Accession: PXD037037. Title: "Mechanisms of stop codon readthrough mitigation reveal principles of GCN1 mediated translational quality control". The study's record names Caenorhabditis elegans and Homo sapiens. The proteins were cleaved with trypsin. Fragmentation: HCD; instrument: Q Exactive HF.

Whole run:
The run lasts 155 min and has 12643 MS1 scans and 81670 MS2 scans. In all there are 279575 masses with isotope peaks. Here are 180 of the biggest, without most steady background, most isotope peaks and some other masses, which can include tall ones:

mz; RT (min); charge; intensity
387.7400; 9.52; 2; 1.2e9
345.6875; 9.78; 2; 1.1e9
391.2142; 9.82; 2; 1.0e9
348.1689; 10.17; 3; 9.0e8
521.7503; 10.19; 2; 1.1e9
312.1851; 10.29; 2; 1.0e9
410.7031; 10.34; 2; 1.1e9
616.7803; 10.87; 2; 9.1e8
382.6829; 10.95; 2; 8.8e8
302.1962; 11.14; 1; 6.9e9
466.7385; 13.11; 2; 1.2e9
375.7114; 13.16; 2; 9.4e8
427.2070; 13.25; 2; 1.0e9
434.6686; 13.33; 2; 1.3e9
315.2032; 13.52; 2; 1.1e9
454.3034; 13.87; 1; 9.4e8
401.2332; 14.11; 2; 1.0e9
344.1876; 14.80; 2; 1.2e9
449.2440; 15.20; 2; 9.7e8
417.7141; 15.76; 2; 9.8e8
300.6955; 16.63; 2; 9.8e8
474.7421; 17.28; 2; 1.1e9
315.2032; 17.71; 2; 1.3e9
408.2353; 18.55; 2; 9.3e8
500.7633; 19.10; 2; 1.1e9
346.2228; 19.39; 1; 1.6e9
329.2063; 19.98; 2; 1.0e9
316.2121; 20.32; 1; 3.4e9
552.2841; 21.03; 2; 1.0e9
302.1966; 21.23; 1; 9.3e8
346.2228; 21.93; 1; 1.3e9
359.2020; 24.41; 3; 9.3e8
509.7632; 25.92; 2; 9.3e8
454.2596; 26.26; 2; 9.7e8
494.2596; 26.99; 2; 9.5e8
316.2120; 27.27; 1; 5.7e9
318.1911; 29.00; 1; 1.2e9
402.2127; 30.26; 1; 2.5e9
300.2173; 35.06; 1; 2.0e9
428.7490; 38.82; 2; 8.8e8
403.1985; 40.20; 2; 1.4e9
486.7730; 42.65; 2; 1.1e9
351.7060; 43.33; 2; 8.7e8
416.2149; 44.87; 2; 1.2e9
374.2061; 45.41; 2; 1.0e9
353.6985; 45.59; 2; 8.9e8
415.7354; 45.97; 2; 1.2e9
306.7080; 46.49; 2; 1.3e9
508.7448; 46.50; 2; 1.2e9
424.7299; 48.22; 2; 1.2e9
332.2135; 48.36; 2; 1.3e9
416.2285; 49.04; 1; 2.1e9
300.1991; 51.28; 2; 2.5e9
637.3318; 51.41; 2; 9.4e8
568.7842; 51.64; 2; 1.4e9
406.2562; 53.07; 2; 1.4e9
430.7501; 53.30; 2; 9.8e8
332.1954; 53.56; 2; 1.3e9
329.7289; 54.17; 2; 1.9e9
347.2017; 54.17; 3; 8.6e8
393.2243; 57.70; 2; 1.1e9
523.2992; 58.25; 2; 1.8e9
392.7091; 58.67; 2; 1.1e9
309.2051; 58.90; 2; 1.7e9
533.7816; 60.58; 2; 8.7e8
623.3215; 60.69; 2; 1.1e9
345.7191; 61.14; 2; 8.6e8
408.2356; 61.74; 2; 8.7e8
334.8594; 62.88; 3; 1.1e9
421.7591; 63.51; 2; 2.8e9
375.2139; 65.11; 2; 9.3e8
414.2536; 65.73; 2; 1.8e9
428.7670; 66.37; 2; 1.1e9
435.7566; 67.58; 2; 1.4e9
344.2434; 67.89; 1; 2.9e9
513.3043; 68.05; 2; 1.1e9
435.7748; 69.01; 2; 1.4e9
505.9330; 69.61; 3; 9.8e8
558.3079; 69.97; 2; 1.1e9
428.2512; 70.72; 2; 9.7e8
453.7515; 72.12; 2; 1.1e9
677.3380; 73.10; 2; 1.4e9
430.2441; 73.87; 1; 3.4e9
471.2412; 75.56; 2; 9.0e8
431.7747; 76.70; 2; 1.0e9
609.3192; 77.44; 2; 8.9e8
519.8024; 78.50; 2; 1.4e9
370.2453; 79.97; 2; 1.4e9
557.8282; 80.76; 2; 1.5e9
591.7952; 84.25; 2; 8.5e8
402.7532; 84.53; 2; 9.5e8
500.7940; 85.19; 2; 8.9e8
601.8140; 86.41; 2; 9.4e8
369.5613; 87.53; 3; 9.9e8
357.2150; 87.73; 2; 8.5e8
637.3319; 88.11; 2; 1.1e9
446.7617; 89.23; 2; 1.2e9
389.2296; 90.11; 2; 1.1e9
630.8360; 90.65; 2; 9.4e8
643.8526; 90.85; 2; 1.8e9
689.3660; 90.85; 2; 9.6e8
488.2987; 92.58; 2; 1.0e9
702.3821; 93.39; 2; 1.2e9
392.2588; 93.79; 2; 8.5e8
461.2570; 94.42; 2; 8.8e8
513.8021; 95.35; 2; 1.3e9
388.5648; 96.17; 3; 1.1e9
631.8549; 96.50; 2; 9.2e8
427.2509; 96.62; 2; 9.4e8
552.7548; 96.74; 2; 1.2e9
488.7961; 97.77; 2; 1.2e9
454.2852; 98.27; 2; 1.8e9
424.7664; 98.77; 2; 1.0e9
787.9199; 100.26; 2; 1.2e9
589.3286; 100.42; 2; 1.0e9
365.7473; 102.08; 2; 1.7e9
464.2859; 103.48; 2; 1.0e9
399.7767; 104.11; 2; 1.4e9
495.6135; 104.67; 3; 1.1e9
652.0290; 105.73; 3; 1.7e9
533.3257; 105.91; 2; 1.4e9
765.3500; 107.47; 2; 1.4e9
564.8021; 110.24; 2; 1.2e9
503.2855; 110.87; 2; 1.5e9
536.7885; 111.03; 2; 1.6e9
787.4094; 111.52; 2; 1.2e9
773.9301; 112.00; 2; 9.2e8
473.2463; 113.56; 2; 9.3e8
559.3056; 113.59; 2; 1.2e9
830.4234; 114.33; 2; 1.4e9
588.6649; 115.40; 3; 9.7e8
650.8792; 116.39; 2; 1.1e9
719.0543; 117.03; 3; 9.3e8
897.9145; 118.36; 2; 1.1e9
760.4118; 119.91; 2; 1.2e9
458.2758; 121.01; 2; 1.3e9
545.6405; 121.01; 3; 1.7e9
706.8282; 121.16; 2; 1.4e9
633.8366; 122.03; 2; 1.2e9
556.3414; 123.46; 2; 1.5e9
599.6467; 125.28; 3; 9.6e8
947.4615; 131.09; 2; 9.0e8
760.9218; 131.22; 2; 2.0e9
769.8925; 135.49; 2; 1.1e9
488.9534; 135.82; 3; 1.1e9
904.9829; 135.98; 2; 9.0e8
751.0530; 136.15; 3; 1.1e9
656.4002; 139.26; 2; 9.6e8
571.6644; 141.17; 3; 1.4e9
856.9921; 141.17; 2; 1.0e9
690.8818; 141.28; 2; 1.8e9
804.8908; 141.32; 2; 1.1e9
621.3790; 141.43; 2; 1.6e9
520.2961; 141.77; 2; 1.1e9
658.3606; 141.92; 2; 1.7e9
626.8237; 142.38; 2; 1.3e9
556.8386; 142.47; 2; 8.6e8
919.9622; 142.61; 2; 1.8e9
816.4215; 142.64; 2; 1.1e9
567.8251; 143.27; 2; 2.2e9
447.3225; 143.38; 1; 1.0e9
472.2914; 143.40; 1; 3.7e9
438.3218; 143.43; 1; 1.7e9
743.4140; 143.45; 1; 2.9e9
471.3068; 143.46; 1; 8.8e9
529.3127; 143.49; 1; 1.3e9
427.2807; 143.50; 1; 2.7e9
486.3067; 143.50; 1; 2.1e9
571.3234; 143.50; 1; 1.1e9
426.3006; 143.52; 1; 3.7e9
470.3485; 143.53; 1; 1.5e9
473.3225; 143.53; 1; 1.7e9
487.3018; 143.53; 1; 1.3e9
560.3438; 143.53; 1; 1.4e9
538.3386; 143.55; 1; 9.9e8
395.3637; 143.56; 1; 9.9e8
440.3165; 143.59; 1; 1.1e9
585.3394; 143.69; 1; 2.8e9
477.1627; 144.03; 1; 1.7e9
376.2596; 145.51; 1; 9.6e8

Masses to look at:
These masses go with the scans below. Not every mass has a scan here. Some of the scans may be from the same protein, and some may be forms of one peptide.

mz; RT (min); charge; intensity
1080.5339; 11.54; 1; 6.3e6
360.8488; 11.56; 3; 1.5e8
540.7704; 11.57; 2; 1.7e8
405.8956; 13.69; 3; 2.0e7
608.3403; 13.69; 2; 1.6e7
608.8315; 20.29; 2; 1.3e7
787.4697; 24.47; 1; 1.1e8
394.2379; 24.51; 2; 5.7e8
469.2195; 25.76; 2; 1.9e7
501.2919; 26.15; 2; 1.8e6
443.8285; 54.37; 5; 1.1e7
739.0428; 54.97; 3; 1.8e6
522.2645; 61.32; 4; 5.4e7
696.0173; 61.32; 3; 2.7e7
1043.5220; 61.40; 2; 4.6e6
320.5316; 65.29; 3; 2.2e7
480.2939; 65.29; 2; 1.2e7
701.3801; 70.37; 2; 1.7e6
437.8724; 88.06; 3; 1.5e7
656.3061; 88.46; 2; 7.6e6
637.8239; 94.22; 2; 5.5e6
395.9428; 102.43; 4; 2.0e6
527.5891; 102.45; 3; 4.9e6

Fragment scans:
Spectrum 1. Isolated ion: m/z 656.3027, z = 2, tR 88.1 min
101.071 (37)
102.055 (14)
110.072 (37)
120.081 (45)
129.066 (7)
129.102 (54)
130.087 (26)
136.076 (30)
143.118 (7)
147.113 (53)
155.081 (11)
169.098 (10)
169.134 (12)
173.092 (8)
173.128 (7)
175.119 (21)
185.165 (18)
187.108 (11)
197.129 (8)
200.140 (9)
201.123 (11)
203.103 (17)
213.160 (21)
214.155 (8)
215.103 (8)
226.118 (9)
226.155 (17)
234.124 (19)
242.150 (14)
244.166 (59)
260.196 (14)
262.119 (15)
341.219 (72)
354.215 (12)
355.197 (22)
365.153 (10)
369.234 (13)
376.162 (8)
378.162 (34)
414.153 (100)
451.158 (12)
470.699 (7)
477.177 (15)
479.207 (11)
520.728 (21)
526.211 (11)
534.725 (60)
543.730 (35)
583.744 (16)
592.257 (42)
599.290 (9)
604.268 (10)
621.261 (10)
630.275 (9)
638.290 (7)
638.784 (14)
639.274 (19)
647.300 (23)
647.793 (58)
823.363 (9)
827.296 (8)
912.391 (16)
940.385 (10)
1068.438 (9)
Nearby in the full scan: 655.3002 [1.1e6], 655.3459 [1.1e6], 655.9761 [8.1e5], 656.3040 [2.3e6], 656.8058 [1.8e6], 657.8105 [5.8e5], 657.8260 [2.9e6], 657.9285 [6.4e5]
Ion assignments: 147.113: y1 | 244.166: y2 | 823.363: y7 | 262.119: b2 | 376.162: b3 | 827.296: b7 | 940.385: b8 | 1068.438: b9 | 129.102: y1-H2O | 130.087: y1-NH3 | 226.155: y2-H2O | 354.215: y3-H2O | 355.197: y3-NH3 | 621.261: y5-NH3 | 234.124: a2 | 912.391: a8 | 647.300: prec-H2O++ | 647.793: prec-NH3++ | 101.071: Q immonium | 120.081: F immonium
Best hit: NFNIGQDIQPK plus a calcium ion in place of two protons (+37.947 Da), site not determined, 90%
Source protein: Large ribosomal subunit protein eL8 (rpl-7A, Q966C6)

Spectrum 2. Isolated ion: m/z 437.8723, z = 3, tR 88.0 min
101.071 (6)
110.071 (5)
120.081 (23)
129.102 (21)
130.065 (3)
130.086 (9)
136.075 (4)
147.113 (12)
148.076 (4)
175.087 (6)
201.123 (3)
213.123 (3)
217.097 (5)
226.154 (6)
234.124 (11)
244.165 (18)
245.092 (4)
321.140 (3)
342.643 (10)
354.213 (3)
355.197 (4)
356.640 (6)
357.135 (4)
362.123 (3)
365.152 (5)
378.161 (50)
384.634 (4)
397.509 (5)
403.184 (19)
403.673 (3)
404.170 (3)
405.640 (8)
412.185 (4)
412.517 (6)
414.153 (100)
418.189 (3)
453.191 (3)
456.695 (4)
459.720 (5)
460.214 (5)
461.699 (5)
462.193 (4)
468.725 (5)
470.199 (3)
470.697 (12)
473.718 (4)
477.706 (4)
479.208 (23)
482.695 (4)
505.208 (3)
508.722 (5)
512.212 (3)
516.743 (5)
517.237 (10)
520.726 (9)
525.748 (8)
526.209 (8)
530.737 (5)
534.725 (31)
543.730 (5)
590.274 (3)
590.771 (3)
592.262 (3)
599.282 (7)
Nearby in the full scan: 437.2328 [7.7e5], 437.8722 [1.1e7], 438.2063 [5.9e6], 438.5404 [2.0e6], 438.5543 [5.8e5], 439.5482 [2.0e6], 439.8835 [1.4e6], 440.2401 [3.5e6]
Ion assignments: 147.113: y1 | 244.165: y2 | 412.185: y7++ | 468.725: y8++ | 525.748: y9++ | 599.282: y10++ | 129.102: y1-H2O | 130.086: y1-NH3 | 226.154: y2-H2O | 354.213: y3-H2O | 355.197: y3-NH3 | 403.184: y7-H2O++ | 403.673: y7-NH3++ | 459.720: y8-H2O++ | 460.214: y8-NH3++ | 516.743: y9-H2O++ | 517.237: y9-NH3++ | 590.274: y10-H2O++ | 590.771: y10-NH3++ | 245.092: b2-NH3 | 234.124: a2 | 101.071: Q immonium | 120.081: F immonium | 404.170: y7-NH3++ M+1
Best hit: NFNIGQDIQPK, carrying a calcium ion in place of two protons (+37.947 Da) at an undetermined site, 90%
Source protein: Large ribosomal subunit protein eL8 (rpl-7A, Q966C6)

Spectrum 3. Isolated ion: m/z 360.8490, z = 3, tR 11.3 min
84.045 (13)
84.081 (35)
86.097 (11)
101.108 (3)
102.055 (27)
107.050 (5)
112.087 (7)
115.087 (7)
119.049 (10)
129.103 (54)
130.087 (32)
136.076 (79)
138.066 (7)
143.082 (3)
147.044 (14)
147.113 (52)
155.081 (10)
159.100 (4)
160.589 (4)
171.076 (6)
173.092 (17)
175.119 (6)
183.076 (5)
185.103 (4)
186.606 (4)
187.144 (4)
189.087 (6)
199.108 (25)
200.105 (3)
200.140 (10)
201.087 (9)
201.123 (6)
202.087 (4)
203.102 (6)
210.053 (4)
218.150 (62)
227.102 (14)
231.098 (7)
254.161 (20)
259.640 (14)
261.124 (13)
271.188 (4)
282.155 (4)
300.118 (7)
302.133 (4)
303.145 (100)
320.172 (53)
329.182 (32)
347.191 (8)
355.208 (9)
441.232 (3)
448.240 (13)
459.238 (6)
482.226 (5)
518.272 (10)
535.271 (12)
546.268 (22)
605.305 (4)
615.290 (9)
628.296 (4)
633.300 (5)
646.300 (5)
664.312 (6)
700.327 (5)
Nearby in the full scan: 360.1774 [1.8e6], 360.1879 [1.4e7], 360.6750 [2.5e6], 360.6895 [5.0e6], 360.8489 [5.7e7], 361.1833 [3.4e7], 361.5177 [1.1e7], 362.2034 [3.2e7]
Ion assignments: 147.113: y1 | 218.150: y2 | 347.191: y3 | 448.240: y4 | 535.271: y5 | 664.312: y6 | 459.238: y8++ | 320.172: b2 | 160.589: b2++ | 546.268: b4 | 633.300: b5 | 129.103: y1-H2O | 130.087: y1-NH3 | 200.140: y2-H2O | 201.123: y2-NH3 | 329.182: y3-H2O | 646.300: y6-H2O | 303.145: b2-NH3 | 615.290: b5-H2O | 518.272: a4 | 605.305: a5 | 171.076: int. ST-H2O | 173.092: int. EA-CO | 183.076: int. EA-H2O | 189.087: int. ST | 199.108: int. PE-CO | 201.087: int. EA | 203.102: int. TE-CO | 227.102: int. PE | 231.098: int. TE | 254.161: int. RP | 302.133: int. TEA | 84.045: E-H2O immonium | 84.081: K-NH3 immonium | 101.108: K immonium | 102.055: E immonium | 112.087: R-NH3 immonium | 136.076: Y immonium
Best hit: YRPESTEAK, 99%
Source protein: Large ribosomal subunit protein eL8 (rpl-7A, Q966C6)

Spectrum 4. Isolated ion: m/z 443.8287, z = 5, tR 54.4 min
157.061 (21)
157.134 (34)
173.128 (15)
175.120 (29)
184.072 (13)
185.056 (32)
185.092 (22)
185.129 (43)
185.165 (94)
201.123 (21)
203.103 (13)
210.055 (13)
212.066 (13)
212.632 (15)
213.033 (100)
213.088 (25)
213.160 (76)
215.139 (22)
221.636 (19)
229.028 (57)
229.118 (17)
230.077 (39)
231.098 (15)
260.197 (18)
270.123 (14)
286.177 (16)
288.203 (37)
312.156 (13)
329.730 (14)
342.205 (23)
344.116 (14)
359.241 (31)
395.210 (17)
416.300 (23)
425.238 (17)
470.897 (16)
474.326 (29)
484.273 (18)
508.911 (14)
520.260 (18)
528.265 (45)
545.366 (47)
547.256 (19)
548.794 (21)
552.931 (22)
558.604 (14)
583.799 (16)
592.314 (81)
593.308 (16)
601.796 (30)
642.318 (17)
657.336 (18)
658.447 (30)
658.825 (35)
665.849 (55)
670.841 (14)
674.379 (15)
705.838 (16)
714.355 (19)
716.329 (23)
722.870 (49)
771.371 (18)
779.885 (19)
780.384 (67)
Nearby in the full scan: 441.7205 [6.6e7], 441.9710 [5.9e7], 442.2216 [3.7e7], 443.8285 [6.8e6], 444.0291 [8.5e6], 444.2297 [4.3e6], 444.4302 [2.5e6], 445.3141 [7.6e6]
Ion assignments: 416.300: y3 | 674.379: y5 | 484.273: y7++ | 548.794: y8++ | 592.314: y9++ | 395.210: y9+++ | 665.849: y10++ | 722.870: y11++ | 780.384: y12++ | 558.604: y13+++ | 213.160: b2 | 342.205: b3 | 771.371: b13++ | 583.799: y9-NH3++ | 657.336: y10-NH3++ | 714.355: y11-NH3++ | 425.238: b4-H2O | 185.165: a2
Best hit: LVETVNN[+0.9840]NFSERHEEIRK, 75%; LVETVN[+0.9840]NNFSERHEEIRK, 20%
These differ only in where the modification sits.
Source protein: Large ribosomal subunit protein eL8 (rpl-7A, Q966C6)

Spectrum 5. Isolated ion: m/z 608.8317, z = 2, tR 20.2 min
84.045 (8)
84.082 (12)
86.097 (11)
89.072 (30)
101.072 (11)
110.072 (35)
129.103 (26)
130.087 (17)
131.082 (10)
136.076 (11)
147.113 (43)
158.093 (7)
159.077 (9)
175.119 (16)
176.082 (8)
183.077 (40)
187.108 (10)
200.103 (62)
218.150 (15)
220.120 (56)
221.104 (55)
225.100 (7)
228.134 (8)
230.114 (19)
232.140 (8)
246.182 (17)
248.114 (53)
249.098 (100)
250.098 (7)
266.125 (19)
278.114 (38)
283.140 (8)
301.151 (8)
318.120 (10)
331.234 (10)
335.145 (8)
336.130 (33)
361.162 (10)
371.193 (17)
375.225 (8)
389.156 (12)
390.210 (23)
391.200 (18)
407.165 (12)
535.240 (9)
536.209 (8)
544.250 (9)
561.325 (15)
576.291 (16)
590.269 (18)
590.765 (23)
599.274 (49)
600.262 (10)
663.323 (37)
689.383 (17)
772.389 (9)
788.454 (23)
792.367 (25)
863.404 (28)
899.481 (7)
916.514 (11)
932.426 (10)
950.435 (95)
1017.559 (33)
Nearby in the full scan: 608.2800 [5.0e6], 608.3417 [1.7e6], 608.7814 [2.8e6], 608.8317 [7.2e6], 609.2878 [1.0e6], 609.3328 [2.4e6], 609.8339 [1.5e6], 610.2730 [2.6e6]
Ion assignments: 147.113: y1 | 246.182: y2 | 375.225: y3 | 561.325: y4 | 689.383: y5 | 788.454: y6 | 916.514: y7 | 1017.559: y8 | 200.103: b2 | 301.151: b3 | 129.103: y1-H2O | 130.087: y1-NH3 | 899.481: y7-NH3 | 183.077: b2-NH3 | 283.140: b3-H2O | 84.045: E-H2O immonium | 84.082: K-NH3 immonium | 101.072: Q immonium
Best hit: AQTQVQK[+58.0055]EVK, 75%; another sequence or form, 25%
Source protein: Large ribosomal subunit protein eL8 (rpl-7A, Q966C6), if the peptide is right

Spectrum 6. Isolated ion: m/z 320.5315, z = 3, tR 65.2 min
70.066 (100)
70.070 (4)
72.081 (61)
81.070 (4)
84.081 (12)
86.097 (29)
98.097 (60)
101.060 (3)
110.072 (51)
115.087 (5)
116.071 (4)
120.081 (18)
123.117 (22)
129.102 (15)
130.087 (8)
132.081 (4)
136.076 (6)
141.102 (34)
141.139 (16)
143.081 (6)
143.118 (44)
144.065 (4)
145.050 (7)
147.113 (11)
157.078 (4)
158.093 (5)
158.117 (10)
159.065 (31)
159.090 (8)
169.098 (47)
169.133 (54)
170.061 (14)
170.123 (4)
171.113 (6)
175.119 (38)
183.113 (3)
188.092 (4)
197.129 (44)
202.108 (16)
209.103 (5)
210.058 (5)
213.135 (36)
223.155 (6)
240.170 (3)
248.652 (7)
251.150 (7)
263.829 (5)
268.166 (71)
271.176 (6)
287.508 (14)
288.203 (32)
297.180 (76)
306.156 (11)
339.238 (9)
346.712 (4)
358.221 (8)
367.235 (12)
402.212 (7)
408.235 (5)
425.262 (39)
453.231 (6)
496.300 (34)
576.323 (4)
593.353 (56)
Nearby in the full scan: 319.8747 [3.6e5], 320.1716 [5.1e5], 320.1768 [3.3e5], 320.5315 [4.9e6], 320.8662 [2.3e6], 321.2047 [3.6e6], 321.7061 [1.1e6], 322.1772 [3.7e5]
Ion assignments: 175.119: y1 | 288.203: y2 | 425.262: y3 | 213.135: y3++ | 496.300: y4 | 248.652: y4++ | 593.353: y5 | 297.180: y5++ | 346.712: y6++ | 197.129: b2 | 268.166: b3 | 367.235: b4 | 158.093: y1-NH3 | 271.176: y2-NH3 | 408.235: y3-NH3 | 576.323: y5-NH3 | 98.097: a1 | 169.133: a2 | 240.170: a3 | 339.238: a4 | 115.087: int. AA-CO | 141.102: int. PA-CO | 143.081: int. AA | 143.118: int. AV-CO | 169.098: int. PA | 171.113: int. AV | 209.103: int. AH | 223.155: int. HI-CO | 251.150: int. HI | 306.156: int. PAH | 70.066: P immonium | 72.081: V immonium | 86.097: L/I immonium | 110.072: H immonium
Best hit: [+26.0157]-VAAVPAHIR, 85%; another sequence or form, 15%
Source protein: Large ribosomal subunit protein eL8 (rpl-7A, Q966C6)

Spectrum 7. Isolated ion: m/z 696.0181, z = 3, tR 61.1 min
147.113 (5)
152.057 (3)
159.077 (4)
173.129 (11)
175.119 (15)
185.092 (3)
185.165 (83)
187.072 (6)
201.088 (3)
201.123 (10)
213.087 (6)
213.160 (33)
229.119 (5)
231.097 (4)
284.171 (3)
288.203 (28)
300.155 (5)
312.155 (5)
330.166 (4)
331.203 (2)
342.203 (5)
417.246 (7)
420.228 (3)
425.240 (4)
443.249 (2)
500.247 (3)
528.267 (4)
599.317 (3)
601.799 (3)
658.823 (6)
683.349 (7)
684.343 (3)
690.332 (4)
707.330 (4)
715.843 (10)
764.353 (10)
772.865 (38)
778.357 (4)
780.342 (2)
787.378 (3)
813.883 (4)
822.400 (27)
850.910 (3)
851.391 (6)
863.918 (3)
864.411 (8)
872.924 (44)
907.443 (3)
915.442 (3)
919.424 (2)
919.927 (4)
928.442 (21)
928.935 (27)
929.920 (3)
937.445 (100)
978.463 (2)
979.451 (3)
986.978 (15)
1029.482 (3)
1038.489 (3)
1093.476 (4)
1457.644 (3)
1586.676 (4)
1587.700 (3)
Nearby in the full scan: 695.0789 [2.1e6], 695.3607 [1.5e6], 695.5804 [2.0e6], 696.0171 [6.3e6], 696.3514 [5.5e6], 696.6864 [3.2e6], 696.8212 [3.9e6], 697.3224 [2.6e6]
Ion assignments: 175.119: y1 | 288.203: y2 | 417.246: y3 | 683.349: y5 | 420.228: y6++ | 528.267: y8++ | 601.799: y9++ | 658.823: y10++ | 715.843: y11++ | 772.865: y12++ | 822.400: y13++ | 872.924: y14++ | 937.445: y15++ | 986.978: y16++ | 213.160: b2 | 342.203: b3 | 443.249: b4 | 1038.489: y8-NH3 | 707.330: y11-NH3++ | 764.353: y12-NH3++ | 813.883: y13-NH3++ | 863.918: y14-H2O++ | 864.411: y14-NH3++ | 928.442: y15-H2O++ | 928.935: y15-NH3++ | 978.463: y16-NH3++ | 425.240: b4-H2O | 185.165: a2 | 173.129: int. TV-CO | 201.123: int. TV | 213.087: int. ET-H2O | 229.119: int. VE | 231.097: int. ET | 312.155: int. VET-H2O | 330.166: int. VET
Best hit: LVETVNNNFSERHEEIR, 99%
Source protein: Large ribosomal subunit protein eL8 (rpl-7A, Q966C6)

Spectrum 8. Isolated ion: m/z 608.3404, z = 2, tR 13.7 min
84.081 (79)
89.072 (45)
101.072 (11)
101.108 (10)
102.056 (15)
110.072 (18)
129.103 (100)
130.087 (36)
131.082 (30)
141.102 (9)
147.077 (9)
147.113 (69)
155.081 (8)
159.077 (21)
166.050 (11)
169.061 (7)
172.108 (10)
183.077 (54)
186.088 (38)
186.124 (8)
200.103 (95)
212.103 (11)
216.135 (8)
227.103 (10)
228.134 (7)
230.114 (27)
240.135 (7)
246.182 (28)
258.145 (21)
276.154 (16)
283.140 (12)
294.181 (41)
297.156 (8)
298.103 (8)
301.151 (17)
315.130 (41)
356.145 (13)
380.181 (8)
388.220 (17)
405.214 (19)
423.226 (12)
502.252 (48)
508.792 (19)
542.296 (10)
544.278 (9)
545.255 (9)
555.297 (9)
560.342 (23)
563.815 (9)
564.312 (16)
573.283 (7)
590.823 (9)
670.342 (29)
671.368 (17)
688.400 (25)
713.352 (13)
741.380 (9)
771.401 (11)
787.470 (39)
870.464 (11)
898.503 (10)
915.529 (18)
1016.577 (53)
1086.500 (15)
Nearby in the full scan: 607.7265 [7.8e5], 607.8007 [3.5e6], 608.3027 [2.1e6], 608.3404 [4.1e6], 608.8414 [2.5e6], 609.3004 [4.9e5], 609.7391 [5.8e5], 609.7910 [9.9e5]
Ion assignments: 147.113: y1 | 246.182: y2 | 560.342: y4 | 688.400: y5 | 787.470: y6 | 915.529: y7 | 1016.577: y8 | 508.792: y8++ | 200.103: b2 | 301.151: b3 | 129.103: y1-H2O | 130.087: y1-NH3 | 671.368: y5-NH3 | 898.503: y7-NH3 | 563.815: y9-H2O++ | 564.312: y9-NH3++ | 183.077: b2-NH3 | 283.140: b3-H2O | 172.108: a2 | 542.296: int. VQK[+57.0215]E | 84.081: K-NH3 immonium | 101.072: Q immonium | 101.108: K immonium | 102.056: E immonium
Best hit: AQTQVQK[+57.0215]EVK, 70%; another sequence or form, 30%
Source protein: Large ribosomal subunit protein eL8 (rpl-7A, Q966C6), if the peptide is right

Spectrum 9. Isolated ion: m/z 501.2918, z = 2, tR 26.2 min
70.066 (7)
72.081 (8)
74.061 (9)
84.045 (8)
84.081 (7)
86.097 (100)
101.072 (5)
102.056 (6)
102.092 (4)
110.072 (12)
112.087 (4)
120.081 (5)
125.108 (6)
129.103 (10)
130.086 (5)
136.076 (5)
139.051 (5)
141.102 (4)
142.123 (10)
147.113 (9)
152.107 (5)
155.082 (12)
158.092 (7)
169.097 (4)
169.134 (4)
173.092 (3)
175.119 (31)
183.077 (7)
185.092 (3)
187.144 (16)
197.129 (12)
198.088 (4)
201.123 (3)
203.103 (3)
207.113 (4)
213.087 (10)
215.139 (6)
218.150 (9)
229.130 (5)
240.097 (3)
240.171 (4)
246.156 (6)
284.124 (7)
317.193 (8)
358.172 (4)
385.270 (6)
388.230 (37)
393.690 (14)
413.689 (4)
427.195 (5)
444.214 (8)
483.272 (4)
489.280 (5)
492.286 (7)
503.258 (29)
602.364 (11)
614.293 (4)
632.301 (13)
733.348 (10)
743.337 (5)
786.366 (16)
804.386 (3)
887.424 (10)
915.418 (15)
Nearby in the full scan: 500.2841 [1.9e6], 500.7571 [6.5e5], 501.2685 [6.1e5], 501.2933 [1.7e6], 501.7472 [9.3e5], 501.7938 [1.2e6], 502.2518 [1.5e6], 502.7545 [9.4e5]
Ion assignments: 175.119: y1 | 489.280: y3 | 602.364: y4 | 158.092: y1-NH3 | 198.088: b2-H2O | 101.072: a1 | 492.286: prec-H2O++ | 84.045: Q-NH3 immonium | 86.097: L/I immonium | 112.087: R-NH3 immonium
Best hit: QSAILQK[+58.0055]R, 25%; another sequence or form, 75%
Source protein: Large ribosomal subunit protein eL8 (rpl-7A, Q966C6), if the peptide is right

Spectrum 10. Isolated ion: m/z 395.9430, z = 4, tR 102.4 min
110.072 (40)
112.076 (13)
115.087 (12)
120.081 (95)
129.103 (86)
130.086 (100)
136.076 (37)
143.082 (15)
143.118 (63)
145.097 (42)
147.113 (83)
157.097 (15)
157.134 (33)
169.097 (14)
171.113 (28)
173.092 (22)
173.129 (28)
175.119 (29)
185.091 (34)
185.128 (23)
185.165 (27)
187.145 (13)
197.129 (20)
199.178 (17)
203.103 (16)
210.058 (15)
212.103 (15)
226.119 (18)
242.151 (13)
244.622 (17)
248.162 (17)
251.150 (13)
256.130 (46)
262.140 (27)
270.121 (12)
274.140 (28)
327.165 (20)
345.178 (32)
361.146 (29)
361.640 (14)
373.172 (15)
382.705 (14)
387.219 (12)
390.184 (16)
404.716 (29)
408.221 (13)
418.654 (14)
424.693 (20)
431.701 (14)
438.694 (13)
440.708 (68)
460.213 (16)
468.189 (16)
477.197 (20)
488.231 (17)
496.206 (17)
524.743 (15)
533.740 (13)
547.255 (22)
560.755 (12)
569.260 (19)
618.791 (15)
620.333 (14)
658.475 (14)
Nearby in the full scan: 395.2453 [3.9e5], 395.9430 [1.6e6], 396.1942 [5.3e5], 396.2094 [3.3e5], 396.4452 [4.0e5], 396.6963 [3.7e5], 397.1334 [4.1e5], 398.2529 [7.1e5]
Ion assignments: 147.113: y1 | 262.140: y2 | 488.231: y4 | 244.622: y4++ | 477.197: y8++ | 533.740: y9++ | 569.260: y10++ | 618.791: y11++ | 203.103: b2 | 274.140: b3 | 345.178: b4 | 129.103: y1-H2O | 130.086: y1-NH3 | 373.172: y3-H2O | 418.654: y7-H2O++ | 468.189: y8-H2O++ | 185.091: b2-H2O | 256.130: b3-H2O | 327.165: b4-H2O | 242.151: int. AAV
Best hit: TTAAVALVDVNPEDK and a calcium ion in place of two protons (+37.947 Da), position not fixed by the fragments, 90%
Source protein: Large ribosomal subunit protein eL8 (rpl-7A, Q966C6)

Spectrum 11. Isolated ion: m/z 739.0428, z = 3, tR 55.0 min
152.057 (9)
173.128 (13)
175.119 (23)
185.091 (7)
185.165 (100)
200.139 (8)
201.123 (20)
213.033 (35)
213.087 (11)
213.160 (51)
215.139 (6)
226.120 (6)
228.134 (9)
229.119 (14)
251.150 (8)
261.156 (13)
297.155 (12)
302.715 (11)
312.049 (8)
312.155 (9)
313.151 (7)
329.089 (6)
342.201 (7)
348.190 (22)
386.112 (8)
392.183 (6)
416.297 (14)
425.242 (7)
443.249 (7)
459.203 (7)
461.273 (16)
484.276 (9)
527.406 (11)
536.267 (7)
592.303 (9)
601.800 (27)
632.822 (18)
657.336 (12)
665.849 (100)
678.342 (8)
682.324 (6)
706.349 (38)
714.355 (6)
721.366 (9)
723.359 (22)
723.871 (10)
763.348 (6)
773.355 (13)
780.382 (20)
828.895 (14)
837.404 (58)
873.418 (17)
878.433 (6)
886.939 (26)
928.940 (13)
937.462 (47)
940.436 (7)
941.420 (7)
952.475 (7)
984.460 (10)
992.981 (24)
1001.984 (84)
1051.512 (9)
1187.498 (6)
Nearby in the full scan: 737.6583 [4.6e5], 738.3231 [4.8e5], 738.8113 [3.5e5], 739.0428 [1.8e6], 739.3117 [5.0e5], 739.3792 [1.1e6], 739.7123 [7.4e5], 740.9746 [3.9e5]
Relative to scan 7, this peptide measures about 129.07 Da heavier. Recurring here: scan 7's b2, b3 and b4. Shifted by that mass, divided by the ion's charge: scan 7's y10++ to 723.359 (y11++ here), y11++ to 780.382 (y12++ here), y12++ to 837.404 (y13++ here), y13++ to 886.939 (y14++ here), y14++ to 937.462 (y15++ here).
Ion assignments: 416.297: y3 | 484.276: y7++ | 665.849: y10++ | 723.359: y11++ | 780.382: y12++ | 837.404: y13++ | 886.939: y14++ | 937.462: y15++ | 1001.984: y16++ | 1051.512: y17++ | 213.160: b2 | 342.201: b3 | 443.249: b4 | 200.139: y3-NH3++ | 657.336: y10-NH3++ | 714.355: y11-H2O++ | 828.895: y13-NH3++ | 878.433: y14-NH3++ | 928.940: y15-NH3++ | 992.981: y16-H2O++ | 425.242: b4-H2O | 185.165: a2 | 173.128: int. TV-CO | 201.123: int. TV | 229.119: int. VE
Best hit: LVETVNNN[+0.9840]FSERHEEIRK, 98%
Source protein: Large ribosomal subunit protein eL8 (rpl-7A, Q966C6)

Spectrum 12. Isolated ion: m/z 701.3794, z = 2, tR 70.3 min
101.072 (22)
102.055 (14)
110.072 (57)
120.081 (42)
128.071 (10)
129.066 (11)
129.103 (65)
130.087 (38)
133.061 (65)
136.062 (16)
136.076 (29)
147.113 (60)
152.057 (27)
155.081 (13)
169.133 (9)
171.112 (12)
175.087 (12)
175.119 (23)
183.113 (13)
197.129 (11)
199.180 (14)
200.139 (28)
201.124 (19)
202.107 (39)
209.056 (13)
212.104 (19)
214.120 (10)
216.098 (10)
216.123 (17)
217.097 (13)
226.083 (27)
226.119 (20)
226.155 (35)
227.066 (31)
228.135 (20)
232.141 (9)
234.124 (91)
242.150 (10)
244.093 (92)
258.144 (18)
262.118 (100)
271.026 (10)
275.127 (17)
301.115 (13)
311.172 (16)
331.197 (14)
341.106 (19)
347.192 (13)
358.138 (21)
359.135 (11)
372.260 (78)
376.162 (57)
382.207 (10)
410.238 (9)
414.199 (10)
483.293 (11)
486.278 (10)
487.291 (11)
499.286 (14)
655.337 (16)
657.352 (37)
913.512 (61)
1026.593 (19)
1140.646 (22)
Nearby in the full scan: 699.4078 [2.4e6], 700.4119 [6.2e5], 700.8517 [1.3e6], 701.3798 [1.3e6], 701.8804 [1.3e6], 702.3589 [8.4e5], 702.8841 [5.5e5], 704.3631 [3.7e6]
Relative to scan 1, this peptide measures about 90.15 Da heavier. Shared peaks include scan 1's b2, b3 and y1. Shifted by that mass: that scan's y7 to 913.512 (y8 here).
Ion assignments: 147.113: y1 | 372.260: y3 | 913.512: y8 | 1026.593: y9 | 1140.646: y10 | 262.118: b2 | 376.162: b3 | 129.103: y1-H2O | 130.087: y1-NH3 | 483.293: y4-NH3 | 359.135: b3-NH3 | 234.124: a2 | 301.115: int. GQD | 414.199: int. IGQD | 101.072: Q immonium | 120.081: F immonium
Best hit: NFNIGQDIQPKK, 90%
Source protein: Large ribosomal subunit protein eL8 (rpl-7A, Q966C6)

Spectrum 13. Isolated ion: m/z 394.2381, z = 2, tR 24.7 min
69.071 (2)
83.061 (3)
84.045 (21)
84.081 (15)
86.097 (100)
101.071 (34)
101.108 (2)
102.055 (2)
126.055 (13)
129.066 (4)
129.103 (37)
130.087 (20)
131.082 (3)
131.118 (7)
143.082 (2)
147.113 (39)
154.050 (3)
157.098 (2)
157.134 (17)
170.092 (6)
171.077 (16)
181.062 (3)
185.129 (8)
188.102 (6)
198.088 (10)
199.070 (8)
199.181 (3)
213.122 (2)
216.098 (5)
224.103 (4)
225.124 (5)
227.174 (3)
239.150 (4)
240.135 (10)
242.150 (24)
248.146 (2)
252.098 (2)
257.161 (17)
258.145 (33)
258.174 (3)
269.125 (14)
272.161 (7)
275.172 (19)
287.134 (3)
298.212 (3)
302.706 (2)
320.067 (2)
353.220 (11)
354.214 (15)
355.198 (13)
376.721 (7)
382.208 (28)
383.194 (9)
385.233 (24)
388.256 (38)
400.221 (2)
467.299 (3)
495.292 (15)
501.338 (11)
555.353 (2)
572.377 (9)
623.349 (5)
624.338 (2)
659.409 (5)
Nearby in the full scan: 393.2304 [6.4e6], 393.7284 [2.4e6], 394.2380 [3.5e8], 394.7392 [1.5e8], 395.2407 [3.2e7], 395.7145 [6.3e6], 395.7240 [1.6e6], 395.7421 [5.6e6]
Ion assignments: 147.113: y1 | 275.172: y2 | 388.256: y3 | 501.338: y4 | 572.377: y5 | 659.409: y6 | 216.098: b2 | 287.134: b3 | 400.221: b4 | 129.103: y1-H2O | 130.087: y1-NH3 | 257.161: y2-H2O | 258.145: y2-NH3 | 555.353: y5-NH3 | 198.088: b2-H2O | 199.070: b2-NH3 | 269.125: b3-H2O | 382.208: b4-H2O | 383.194: b4-NH3 | 495.292: b5-H2O | 623.349: b6-H2O | 624.338: b6-NH3 | 101.071: a1 | 188.102: a2 | 385.233: prec-H2O++ | 157.134: int. AI-CO | 185.129: int. AI | 199.181: int. IL-CO | 227.174: int. IL | 242.150: int. LQ | 272.161: int. SAI | 298.212: int. AIL | 84.045: Q-NH3 immonium | 84.081: K-NH3 immonium | 86.097: L/I immonium | 101.108: K immonium
Best hit: QSAILQK, 99%
Source protein: Large ribosomal subunit protein eL8 (rpl-7A, Q966C6)

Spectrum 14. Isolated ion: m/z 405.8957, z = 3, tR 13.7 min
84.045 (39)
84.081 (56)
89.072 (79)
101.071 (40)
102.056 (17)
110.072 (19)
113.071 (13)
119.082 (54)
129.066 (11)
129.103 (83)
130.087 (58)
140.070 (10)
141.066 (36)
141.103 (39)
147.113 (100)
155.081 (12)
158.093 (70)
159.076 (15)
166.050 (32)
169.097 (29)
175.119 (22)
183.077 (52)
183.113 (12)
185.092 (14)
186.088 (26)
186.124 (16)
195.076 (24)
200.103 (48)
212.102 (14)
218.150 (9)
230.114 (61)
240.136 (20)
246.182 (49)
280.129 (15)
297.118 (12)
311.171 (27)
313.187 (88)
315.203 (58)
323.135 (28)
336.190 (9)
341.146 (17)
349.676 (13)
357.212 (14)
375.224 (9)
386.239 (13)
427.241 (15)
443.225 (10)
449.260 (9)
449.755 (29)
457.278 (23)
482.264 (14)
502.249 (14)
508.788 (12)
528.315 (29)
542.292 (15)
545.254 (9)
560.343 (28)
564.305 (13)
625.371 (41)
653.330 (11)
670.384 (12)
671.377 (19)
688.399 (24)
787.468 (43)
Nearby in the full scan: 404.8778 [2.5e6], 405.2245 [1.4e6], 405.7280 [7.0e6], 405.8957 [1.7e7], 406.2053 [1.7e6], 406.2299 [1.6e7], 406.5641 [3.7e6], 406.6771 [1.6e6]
Ion assignments: 147.113: y1 | 246.182: y2 | 375.224: y3 | 560.343: y4 | 688.399: y5 | 787.468: y6 | 508.788: y8++ | 200.103: b2 | 129.103: y1-H2O | 130.087: y1-NH3 | 357.212: y3-H2O | 670.384: y5-H2O | 671.377: y5-NH3 | 336.190: y5-NH3++ | 449.260: y7-H2O++ | 449.755: y7-NH3++ | 564.305: y9-NH3++ | 183.077: b2-NH3 | 443.225: int. QK[+57.0215]E | 542.292: int. VQK[+57.0215]E | 84.045: E-H2O immonium | 84.081: K-NH3 immonium | 101.071: Q immonium | 102.056: E immonium
Best hit: AQTQVQK[+57.0215]EVK, 75%; another sequence or form, 25%
Source protein: Large ribosomal subunit protein eL8 (rpl-7A, Q966C6), if the peptide is right

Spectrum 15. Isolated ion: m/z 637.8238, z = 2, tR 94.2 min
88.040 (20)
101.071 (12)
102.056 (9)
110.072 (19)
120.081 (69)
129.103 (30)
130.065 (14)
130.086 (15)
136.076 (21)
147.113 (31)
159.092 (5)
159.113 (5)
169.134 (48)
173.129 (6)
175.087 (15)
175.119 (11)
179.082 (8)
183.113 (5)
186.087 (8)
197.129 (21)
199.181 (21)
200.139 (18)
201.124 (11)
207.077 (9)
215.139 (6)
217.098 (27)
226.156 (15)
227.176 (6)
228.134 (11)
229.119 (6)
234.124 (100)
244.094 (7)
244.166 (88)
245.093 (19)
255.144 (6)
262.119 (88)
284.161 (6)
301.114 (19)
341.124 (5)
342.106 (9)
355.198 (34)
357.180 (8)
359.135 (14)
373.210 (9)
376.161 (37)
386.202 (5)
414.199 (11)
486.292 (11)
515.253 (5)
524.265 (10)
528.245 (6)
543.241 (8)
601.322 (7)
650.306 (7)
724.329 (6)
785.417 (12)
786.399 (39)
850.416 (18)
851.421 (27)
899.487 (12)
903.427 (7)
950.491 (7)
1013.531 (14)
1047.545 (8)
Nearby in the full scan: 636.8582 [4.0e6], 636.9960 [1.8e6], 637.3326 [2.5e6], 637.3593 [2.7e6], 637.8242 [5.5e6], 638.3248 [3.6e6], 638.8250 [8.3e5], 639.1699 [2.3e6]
Relative to scan 1, this peptide measures about 36.96 Da lighter. Shared peaks include that scan's b2, b3, y1 and y2. Shifted by that mass: that scan's y7 to 786.399.
Ion assignments: 147.113: y1 | 244.166: y2 | 373.210: y3 | 486.292: y4 | 601.322: y5 | 786.399: y7 | 899.487: y8 | 1013.531: y9 | 262.119: b2 | 376.161: b3 | 129.103: y1-H2O | 130.086: y1-NH3 | 226.156: y2-H2O | 355.198: y3-H2O | 245.093: b2-NH3 | 359.135: b3-NH3 | 234.124: a2 | 186.087: int. GQ | 200.139: int. NI-CO | 201.124: int. DI-CO | 228.134: int. NI | 229.119: int. DI | 244.094: int. QD | 301.114: int. GQD | 357.180: int. QDI | 414.199: int. IGQD | 88.040: D immonium | 101.071: Q immonium | 120.081: F immonium
Best hit: NFNIGQDIQ[+0.9840]PK, 99%
Source protein: Large ribosomal subunit protein eL8 (rpl-7A, Q966C6)

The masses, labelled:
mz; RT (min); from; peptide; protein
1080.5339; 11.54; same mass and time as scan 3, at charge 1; YRPESTEAK; rpl-7A
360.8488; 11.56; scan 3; YRPESTEAK; rpl-7A
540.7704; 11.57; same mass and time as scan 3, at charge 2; YRPESTEAK; rpl-7A
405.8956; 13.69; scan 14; AQTQVQK[+57.0215]EVK (uncertain); rpl-7A, if the peptide is right
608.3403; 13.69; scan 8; AQTQVQK[+57.0215]EVK (uncertain); rpl-7A, if the peptide is right
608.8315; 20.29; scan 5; AQTQVQK[+58.0055]EVK (uncertain); rpl-7A, if the peptide is right
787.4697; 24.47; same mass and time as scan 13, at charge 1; QSAILQK; rpl-7A
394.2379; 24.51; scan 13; QSAILQK; rpl-7A
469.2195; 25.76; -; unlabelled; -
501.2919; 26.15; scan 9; QSAILQK[+58.0055]R (only a guess); rpl-7A, if the peptide is right
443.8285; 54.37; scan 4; LVETVNN[+0.9840]NFSERHEEIRK (site uncertain); rpl-7A
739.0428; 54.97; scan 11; LVETVNNN[+0.9840]FSERHEEIRK; rpl-7A
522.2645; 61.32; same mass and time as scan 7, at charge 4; LVETVNNNFSERHEEIR; rpl-7A
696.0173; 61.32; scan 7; LVETVNNNFSERHEEIR; rpl-7A
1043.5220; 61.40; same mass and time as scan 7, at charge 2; LVETVNNNFSERHEEIR; rpl-7A
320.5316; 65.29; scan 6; [+26.0157]-VAAVPAHIR; rpl-7A
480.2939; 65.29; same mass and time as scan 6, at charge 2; [+26.0157]-VAAVPAHIR; rpl-7A
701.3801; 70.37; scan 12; NFNIGQDIQPKK; rpl-7A
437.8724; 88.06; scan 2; NFNIGQDIQPK and a calcium ion in place of two protons (+37.947 Da), position not fixed by the fragments; rpl-7A
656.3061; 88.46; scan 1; NFNIGQDIQPK with a calcium ion in place of two protons (+37.947 Da) (unlocalised); rpl-7A
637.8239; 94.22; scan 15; NFNIGQDIQ[+0.9840]PK; rpl-7A
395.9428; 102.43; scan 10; TTAAVALVDVNPEDK with a calcium ion in place of two protons (+37.947 Da) (unlocalised); rpl-7A
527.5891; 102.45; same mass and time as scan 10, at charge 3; TTAAVALVDVNPEDK, carrying a calcium ion in place of two protons (+37.947 Da) at an undetermined site; rpl-7A

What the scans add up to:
- Scans 1, 2, 3, 4, 6, 7, 10, 11, 12, 13 and 15: 8 peptides of Large ribosomal subunit protein eL8 (rpl-7A, Q966C6). These scans cover residues 11-19, 39-50, 67-73, 103-111, 199-213 and 219-236 of its 265 residues. Scans 5, 8, 9 and 14 may belong here too.